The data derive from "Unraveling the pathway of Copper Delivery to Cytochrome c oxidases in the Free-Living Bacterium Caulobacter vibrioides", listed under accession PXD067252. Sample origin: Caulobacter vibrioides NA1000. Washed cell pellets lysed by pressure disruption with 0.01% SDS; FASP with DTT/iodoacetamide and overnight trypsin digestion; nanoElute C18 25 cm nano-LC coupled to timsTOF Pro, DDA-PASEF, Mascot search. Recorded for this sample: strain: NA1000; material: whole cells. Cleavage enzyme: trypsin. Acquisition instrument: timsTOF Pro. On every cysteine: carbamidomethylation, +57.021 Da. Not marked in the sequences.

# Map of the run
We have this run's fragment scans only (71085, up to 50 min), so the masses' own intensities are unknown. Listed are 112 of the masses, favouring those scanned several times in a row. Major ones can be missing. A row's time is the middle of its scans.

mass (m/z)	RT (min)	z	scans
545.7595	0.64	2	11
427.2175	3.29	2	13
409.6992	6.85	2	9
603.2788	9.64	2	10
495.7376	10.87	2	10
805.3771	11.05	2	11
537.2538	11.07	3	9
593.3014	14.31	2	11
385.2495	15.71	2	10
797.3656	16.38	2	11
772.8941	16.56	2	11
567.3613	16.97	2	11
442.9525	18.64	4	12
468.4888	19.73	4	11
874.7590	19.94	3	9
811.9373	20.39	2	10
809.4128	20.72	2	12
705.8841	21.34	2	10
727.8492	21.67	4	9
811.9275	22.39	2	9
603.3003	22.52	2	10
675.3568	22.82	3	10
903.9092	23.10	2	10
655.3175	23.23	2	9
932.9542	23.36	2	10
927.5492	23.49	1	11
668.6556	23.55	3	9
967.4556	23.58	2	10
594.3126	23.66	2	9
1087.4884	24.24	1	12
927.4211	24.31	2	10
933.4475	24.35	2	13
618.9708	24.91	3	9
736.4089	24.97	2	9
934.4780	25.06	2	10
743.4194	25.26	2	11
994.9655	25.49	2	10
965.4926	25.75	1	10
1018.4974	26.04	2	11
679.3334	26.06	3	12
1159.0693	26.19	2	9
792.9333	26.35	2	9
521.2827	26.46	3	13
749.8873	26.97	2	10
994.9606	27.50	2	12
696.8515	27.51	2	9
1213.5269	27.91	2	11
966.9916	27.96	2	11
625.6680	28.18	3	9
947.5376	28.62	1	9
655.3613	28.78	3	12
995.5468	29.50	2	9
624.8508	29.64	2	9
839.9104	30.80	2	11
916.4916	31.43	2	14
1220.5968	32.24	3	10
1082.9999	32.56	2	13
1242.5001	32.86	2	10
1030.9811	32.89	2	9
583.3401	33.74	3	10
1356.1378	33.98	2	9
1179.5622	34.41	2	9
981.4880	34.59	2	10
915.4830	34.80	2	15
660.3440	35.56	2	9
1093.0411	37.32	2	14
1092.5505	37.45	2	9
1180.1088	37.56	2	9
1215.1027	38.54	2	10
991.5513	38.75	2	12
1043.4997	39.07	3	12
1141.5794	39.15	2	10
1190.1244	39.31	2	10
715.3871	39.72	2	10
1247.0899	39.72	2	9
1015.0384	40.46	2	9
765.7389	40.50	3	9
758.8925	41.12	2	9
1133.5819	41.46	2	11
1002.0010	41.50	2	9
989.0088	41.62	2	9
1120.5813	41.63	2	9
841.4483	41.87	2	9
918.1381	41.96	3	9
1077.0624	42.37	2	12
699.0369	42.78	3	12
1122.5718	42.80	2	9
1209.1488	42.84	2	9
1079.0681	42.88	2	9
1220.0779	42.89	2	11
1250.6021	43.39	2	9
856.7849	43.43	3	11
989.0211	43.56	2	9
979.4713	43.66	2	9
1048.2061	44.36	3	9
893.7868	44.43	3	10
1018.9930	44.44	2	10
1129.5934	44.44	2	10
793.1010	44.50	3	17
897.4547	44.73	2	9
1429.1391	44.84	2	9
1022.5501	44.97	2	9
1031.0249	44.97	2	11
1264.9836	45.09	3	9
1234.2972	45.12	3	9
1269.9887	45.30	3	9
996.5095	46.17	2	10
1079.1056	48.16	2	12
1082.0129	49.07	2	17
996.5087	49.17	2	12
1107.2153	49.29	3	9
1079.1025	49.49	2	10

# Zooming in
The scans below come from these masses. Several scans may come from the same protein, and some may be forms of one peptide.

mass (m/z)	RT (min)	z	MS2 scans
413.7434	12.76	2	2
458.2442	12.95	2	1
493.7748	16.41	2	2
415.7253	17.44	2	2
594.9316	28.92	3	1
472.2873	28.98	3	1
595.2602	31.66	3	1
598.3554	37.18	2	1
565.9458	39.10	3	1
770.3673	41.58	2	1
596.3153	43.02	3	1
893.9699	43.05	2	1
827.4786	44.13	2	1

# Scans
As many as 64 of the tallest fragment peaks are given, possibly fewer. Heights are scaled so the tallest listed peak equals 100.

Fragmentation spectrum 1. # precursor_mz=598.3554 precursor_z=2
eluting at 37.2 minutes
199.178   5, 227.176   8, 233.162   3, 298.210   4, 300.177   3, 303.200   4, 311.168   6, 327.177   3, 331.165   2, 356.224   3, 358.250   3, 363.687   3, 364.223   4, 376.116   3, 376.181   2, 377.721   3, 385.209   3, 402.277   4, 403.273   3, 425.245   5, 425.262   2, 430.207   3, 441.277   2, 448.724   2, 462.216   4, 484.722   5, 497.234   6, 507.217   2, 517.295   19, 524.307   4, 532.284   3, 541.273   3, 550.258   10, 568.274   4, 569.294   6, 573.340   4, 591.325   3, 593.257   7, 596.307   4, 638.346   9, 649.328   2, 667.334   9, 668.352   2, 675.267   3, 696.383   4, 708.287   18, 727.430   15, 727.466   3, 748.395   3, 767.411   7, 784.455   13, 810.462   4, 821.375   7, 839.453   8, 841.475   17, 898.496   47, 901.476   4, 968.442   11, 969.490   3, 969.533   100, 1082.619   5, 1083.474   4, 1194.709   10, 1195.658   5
What each peak is:
y11+: 969.533
y10+: 898.496
y5+: 517.295
y9+: 841.475
y7+: 727.430
y8+: 784.455
b2+: 227.176
y12+: 1082.619
a2+: 199.178
y7++: 364.223
b3+: 298.210
PLDVV internal: 524.307
y3+: 303.200
y4+: 402.277
Peptide matches:
  LLAGGGPLDVVGK [99%]

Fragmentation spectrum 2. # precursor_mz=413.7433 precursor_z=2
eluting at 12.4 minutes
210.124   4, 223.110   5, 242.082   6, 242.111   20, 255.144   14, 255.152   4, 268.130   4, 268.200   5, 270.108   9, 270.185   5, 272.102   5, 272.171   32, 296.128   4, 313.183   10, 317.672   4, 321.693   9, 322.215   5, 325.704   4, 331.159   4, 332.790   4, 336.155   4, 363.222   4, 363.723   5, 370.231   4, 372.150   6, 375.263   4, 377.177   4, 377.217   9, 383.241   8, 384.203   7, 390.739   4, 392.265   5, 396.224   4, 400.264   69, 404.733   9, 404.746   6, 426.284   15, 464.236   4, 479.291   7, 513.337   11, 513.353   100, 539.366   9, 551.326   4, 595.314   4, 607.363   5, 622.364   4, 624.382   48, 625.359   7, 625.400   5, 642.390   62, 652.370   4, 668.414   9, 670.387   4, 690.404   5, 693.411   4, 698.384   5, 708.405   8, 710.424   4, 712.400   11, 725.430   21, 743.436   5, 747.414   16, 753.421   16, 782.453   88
What each peak is: -
Peptide matches: unknown

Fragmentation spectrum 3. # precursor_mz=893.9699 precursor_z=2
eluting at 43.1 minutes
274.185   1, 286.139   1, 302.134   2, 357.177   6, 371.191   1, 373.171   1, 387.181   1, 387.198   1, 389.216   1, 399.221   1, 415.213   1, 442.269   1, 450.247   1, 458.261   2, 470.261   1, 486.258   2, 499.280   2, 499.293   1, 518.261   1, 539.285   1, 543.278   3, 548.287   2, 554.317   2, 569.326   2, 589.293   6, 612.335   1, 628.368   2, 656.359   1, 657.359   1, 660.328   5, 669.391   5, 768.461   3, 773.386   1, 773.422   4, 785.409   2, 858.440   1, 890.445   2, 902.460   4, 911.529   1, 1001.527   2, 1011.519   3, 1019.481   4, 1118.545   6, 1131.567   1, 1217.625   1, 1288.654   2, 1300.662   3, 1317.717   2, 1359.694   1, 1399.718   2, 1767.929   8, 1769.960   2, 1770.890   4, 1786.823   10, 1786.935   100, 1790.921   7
What each peak is:
precursor+: 1786.935
y10+: 1118.545
b7+: 669.391
y9+: 1019.481
b8+: 768.461
y12+: 1288.654
y8+: 890.445
y15-H2O++: 785.409
y4+: 548.287
y13+: 1359.694
b5+: 499.293
y11+: 1217.625
Peptide matches:
  KAVEAAVVEEAAAMLER [90%]
Likely interfering peptide: ALSDVGLEVELAAEDVR [z=2] - y2+ 274.185, y3+ 389.216, b5+ 486.258, b6+ 543.278, y5+ 589.293, b7+ 656.359, y6+ 660.328, y8+ 902.460, y9+ 1001.527

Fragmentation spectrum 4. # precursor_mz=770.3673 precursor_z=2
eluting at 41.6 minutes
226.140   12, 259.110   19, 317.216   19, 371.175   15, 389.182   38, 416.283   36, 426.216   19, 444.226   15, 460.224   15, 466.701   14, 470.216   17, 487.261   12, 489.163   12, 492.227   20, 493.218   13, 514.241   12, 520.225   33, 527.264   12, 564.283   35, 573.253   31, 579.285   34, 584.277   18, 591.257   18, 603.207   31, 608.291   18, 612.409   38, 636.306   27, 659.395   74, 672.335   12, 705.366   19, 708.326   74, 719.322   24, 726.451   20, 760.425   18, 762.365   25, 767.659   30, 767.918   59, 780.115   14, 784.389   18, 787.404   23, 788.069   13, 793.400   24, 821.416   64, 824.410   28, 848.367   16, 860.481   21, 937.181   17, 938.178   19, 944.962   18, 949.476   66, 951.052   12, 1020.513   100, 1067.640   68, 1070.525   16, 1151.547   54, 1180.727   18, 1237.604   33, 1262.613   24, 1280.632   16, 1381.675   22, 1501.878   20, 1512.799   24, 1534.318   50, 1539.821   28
What each peak is:
y8+: 1020.513
y5+: 708.326
y7+: 949.476
y6+: 821.416
y9+: 1151.547
b4+: 389.182
y4+: 579.285
b5+: 520.225
b6-H2O+: 573.253
b7+: 719.322
a5+: 492.227
b6+: 591.257
b4-H2O+: 371.175
MAQL internal: 444.226
Peptide matches:
  MGLSMAQLEEQFR [99%]

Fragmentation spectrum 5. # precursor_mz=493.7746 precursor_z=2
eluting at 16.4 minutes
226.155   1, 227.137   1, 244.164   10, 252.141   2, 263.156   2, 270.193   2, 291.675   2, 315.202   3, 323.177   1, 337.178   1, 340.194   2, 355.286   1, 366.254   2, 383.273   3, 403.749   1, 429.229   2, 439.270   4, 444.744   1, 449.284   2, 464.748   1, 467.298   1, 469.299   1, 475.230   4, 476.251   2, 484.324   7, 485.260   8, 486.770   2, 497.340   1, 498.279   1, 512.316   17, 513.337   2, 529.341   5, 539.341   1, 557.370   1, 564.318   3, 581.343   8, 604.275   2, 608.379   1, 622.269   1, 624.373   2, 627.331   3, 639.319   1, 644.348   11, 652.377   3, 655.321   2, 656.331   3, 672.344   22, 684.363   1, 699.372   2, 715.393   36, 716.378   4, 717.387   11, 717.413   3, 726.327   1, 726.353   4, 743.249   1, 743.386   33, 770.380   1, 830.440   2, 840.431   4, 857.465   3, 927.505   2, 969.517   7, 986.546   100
What each peak is:
precursor+: 986.546
a6+: 715.393
b6+: 743.386
b5+: 672.344
b4+: 512.316
a5+: 644.348
y2+: 244.164
precursor-NH3++: 485.260
a4+: 484.324
b6-NH3+: 726.353
b7+: 840.431
y4+: 475.230
y3+: 315.202
b3+: 383.273
b3-NH3+: 366.254
b5-NH3+: 655.321
b2+: 270.193
y5+: 604.275
y7+: 830.440
a3+: 355.286
y2-H2O+: 226.155
y2-NH3+: 227.137
Peptide matches:
  RIIECAPK [99%]

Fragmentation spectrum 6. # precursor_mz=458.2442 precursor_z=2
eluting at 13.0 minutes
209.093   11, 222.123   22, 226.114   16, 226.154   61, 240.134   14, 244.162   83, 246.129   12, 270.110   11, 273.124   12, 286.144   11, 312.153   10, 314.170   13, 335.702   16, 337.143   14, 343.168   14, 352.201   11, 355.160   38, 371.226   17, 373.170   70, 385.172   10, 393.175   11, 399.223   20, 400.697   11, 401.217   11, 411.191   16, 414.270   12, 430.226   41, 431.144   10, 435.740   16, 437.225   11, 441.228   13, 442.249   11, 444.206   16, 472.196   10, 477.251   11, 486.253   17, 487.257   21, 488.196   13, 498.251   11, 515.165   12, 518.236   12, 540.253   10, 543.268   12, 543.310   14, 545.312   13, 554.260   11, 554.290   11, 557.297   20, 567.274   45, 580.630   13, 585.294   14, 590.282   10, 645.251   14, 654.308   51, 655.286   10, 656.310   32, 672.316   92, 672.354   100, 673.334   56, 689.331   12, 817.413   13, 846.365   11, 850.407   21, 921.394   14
What each peak is:
y6+: 672.354
b6+: 672.316
y2+: 244.162
b3+: 373.170
y2-H2O+: 226.154
b6-H2O+: 654.308
y4+: 430.226
b3-H2O+: 355.160
b4+: 486.253
KEL internal: 371.226
b2-H2O+: 226.114
y5+: 543.310
ELA internal: 314.170
b6-NH3+: 655.286
Peptide matches:
  DKELADPK [99%]

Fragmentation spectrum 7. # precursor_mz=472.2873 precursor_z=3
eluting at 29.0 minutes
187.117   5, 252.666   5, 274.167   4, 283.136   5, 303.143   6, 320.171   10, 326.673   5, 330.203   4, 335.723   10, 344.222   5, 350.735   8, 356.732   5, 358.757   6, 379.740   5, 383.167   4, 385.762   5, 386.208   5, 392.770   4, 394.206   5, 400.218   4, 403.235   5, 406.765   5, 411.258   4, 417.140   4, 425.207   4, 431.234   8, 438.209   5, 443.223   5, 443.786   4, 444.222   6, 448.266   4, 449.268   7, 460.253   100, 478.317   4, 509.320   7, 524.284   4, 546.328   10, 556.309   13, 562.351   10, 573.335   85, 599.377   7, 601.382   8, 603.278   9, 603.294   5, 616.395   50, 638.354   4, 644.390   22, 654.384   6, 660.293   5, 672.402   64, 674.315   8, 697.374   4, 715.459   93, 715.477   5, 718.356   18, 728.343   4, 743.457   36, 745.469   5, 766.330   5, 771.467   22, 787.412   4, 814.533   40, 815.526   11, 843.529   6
What each peak is:
y4+: 460.253
a6+: 715.459
y5+: 573.335
y6+: 672.402
a5+: 616.395
b6+: 743.457
y7+: 771.467
b5+: 644.390
y5-NH3+: 556.309
b2+: 320.171
b3-NH3+: 431.234
y6-H2O+: 654.384
b2-NH3+: 303.143
y3-NH3+: 386.208
y3+: 403.235
y4-NH3+: 443.223
b3+: 448.266
b8++: 478.317
Peptide matches:
  YRKPVVVIGIDR [99%]

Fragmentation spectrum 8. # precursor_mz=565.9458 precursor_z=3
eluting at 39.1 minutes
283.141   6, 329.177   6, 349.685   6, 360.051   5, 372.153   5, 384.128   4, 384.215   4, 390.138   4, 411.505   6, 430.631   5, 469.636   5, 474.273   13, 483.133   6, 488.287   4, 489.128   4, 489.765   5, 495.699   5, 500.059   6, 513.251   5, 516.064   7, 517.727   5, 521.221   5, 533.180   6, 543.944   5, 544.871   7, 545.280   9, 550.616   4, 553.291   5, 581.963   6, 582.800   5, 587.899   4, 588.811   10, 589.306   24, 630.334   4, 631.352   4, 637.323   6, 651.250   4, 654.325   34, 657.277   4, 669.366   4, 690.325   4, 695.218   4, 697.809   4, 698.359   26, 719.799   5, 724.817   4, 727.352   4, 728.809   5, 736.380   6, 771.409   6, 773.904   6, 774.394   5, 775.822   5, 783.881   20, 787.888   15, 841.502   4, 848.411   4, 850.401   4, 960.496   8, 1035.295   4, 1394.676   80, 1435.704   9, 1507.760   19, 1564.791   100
What each peak is:
y13+: 1564.791
y11+: 1394.676
y10++: 654.325
y12+: 1507.760
y9++: 588.811
y7-NH3+: 960.496
y13-H2O++: 773.904
y13-NH3++: 774.394
y8++: 553.291
precursor++: 848.411
Peptide matches:
  MGLSMAQLEEQFRR [90%]

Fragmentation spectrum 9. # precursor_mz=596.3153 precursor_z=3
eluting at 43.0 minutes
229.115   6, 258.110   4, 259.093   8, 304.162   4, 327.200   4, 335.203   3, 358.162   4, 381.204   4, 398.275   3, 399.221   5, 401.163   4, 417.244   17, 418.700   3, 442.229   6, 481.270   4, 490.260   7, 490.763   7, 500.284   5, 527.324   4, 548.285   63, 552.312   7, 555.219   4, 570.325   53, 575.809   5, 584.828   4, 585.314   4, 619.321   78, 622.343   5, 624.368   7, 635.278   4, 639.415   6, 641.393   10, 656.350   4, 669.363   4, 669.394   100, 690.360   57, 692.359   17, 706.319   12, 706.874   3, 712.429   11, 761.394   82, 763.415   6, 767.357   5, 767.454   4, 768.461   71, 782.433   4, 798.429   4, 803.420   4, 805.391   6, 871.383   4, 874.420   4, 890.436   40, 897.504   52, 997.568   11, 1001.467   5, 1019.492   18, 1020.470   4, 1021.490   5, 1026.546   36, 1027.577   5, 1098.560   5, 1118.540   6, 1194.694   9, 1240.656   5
The same neutral mass as scan 3, in a different charge state and at about the same time. Shared peaks include that scan's b7+, b8+, y4+, y8+, y9+ and y10+.
What each peak is:
b7+: 669.394
y7+: 761.394
y5+: 619.321
b8+: 768.461
y4+: 548.285
y6+: 690.360
b6+: 570.325
b9+: 897.504
y8+: 890.436
b10+: 1026.546
y9+: 1019.492
y3+: 417.244
a7+: 641.393
EE internal: 259.093
b6-H2O+: 552.312
y10+: 1118.540
y9-H2O+: 1001.467
AVVE internal: 399.221
b12-H2O++: 575.809
VEE internal: 358.162
y2+: 304.162
b5-H2O+: 481.270
y7++: 381.204
b7++: 335.203
Peptide matches:
  KAVEAAVVEEAAAMLER [99%]

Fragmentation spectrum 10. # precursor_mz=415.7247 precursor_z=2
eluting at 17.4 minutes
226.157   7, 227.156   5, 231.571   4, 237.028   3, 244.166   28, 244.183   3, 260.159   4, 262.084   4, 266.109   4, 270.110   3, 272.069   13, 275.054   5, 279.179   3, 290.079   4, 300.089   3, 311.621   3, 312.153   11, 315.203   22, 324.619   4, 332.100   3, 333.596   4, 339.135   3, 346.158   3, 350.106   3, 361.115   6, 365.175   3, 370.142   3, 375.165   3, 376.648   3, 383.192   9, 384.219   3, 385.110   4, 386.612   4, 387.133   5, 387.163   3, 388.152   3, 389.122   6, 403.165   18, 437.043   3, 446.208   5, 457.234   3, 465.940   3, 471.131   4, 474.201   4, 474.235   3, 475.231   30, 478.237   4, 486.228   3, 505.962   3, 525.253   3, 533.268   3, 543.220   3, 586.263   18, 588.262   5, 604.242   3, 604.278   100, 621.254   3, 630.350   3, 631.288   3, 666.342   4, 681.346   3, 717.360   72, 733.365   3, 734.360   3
Relative to scan 5, this peptide measures about 156.10 Da lighter. Recurring here: that scan's y2+, y3+, y4+ and y5+.
What each peak is:
y5+: 604.278
y6+: 717.360
y4+: 475.231
y2+: 244.166
y3+: 315.203
IEC internal: 403.165
y5-H2O+: 586.263
EC-H2O internal: 272.069
y2-H2O+: 226.157
ECA internal: 361.115
EC-CO internal: 262.084
IECA internal: 474.201
EC internal: 290.079
Peptide matches:
  IIECAPK [99%]

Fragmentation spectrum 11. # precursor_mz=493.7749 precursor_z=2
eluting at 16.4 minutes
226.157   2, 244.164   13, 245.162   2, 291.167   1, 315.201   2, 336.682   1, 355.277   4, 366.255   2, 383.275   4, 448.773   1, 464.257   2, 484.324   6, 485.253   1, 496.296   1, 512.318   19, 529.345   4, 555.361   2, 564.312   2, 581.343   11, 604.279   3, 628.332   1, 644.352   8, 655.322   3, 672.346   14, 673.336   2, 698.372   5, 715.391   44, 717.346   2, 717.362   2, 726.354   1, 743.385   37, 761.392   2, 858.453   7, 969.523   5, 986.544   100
Same precursor as scan 5 and at about the same time. The peaks in common include scan 5's b3+, b4+, b5+, b6+, y2+, y3+ and y5+.
What each peak is:
precursor+: 986.544
a6+: 715.391
b6+: 743.385
b4+: 512.318
b5+: 672.346
y2+: 244.164
a5+: 644.352
a4+: 484.324
a3+: 355.277
b3+: 383.275
y5+: 604.279
b5-NH3+: 655.322
y3+: 315.201
b3-NH3+: 366.255
y6+: 717.362
b5++: 336.682
b6-NH3+: 726.354
Peptide matches:
  RIIECAPK [99%]

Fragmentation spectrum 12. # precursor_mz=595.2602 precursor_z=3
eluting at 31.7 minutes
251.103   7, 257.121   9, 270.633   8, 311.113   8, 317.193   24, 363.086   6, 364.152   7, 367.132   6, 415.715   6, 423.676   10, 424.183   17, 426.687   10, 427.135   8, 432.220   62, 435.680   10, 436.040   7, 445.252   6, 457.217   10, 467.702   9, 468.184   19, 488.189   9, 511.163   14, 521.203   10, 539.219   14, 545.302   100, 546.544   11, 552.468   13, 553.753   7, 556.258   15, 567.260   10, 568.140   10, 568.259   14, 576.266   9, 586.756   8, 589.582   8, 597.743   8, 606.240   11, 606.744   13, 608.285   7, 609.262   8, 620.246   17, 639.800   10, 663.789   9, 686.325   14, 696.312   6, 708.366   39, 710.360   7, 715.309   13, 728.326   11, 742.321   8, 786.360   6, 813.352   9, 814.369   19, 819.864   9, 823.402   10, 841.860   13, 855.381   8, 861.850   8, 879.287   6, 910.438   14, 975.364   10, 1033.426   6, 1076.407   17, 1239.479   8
What each peak is:
y5+: 545.302
y4+: 432.220
y6+: 708.366
y3+: 317.193
b5+: 468.184
b11++: 620.246
b10+: 1076.407
y8+: 910.438
y15++: 841.860
b6+: 567.260
y7+: 823.402
y14++: 813.352
precursor-NH3+++: 589.582
b11+: 1239.479
y10++: 609.262
b7-H2O+: 696.312
Peptide matches:
  TGN(+0.98)GHVFCSDYIDAAR [95%]

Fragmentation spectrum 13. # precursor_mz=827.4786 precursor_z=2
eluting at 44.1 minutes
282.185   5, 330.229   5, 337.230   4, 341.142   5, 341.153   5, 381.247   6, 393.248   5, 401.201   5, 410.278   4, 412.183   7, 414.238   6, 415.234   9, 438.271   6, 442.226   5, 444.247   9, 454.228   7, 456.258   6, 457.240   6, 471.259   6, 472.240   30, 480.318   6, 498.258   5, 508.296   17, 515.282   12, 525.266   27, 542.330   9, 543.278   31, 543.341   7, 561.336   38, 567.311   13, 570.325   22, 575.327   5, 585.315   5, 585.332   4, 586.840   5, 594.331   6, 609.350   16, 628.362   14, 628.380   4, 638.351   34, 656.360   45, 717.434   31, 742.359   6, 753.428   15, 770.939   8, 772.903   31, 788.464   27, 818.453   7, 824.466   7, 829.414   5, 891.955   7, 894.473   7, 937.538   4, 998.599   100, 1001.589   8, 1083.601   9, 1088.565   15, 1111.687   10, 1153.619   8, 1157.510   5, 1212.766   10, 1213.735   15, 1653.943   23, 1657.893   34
What each peak is:
y10+: 998.599
b7+: 656.360
y5+: 561.336
b7-H2O+: 638.351
b6+: 543.278
y7+: 717.434
y8+: 788.464
b6-H2O+: 525.266
a7+: 628.362
a6+: 515.282
y11+: 1111.687
VPFA internal: 415.234
y16++: 770.939
PLAGV internal: 438.271
GETL internal: 401.201
b5+: 442.226
b10+: 937.538
Peptide matches:
  IAAGETLPLAGVPFAVK [99%]

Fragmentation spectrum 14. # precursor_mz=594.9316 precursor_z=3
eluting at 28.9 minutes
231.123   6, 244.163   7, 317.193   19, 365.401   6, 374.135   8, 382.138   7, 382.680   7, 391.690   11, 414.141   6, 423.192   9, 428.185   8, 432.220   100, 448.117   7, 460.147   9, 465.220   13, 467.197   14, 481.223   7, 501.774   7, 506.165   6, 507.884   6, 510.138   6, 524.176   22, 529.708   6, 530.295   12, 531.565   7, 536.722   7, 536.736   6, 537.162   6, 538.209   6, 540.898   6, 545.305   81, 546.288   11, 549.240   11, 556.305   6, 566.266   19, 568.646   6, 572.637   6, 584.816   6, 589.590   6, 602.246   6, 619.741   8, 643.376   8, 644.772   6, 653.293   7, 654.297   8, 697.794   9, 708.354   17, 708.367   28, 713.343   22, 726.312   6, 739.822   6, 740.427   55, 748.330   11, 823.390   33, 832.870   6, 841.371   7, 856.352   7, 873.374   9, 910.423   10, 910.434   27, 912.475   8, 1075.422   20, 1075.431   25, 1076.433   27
Relative to scan 12, the neutral mass is about 0.99 Da lighter. The peaks in common include that scan's y3+, y4+, y5+, y6+, y7+ and y8+. Moved by the same mass, divided by the ion's charge: that scan's b5+ to 467.197, b6+ to 566.266, b10+ to 1075.422, b11++ to 619.741, y15++ to 841.371.
What each peak is:
y4+: 432.220
y5+: 545.305
y7+: 823.390
y6+: 708.367
b10+ isotope: 1076.433
b7+: 713.343
b10+: 1075.422
y3+: 317.193
b6+: 566.266
b5+: 467.197
b6-NH3+: 549.240
y8+: 910.423
b8+: 873.374
b8-H2O++: 428.185
b11++: 619.741
b8-NH3+: 856.352
y15++: 841.371
b10-NH3++: 529.708
y15-NH3++: 832.870
b10++: 538.209
Peptide matches:
  TGNGHVFCSDYIDAAR [99%]

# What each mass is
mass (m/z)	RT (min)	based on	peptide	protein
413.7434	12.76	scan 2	not assigned	-
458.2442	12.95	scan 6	DKELADPK	HipA-family phosphatidylinositol 3/4-kinase (A0A0H3CA56)
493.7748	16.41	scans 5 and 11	RIIECAPK	rpsQ
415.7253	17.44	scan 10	IIECAPK	rpsQ
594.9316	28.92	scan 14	TGNGHVFCSDYIDAAR	Tryptophan halogenase superfamily protein (A0A0H3C9M7)
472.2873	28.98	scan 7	YRKPVVVIGIDR	recJ
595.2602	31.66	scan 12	TGN(+0.98)GHVFCSDYIDAAR	Tryptophan halogenase superfamily protein (A0A0H3C9M7)
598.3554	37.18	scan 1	LLAGGGPLDVVGK	recJ
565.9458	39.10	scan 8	MGLSMAQLEEQFRR	HipA-family phosphatidylinositol 3/4-kinase (A0A0H3CA56)
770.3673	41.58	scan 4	MGLSMAQLEEQFR	HipA-family phosphatidylinositol 3/4-kinase (A0A0H3CA56)
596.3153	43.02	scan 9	KAVEAAVVEEAAAMLER	recJ
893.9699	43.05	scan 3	KAVEAAVVEEAAAMLER	recJ
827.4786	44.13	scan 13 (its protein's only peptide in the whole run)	IAAGETLPLAGVPFAVK	Allophanate hydrolase (A0A0H3CAL6) (rests on one peptide)

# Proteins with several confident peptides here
- Scans 1, 3, 7 and 9: 3 peptides of Single-stranded-DNA-specific exonuclease RecJ (recJ, A0A0H3C6L4). These scans cover residues 353-369, 403-414 and 566-578 of its 606 residues.
- Scans 4, 6 and 8: 3 peptides of HipA-family phosphatidylinositol 3/4-kinase (CCNA_02858, A0A0H3CA56). These scans cover residues 216-223 and 302-315 of its 435 residues.
- Scans 5, 10 and 11: 2 peptides of Small ribosomal subunit protein uS17 (rpsQ, B8H4E3). These scans cover residues 58-65 of its 79 residues.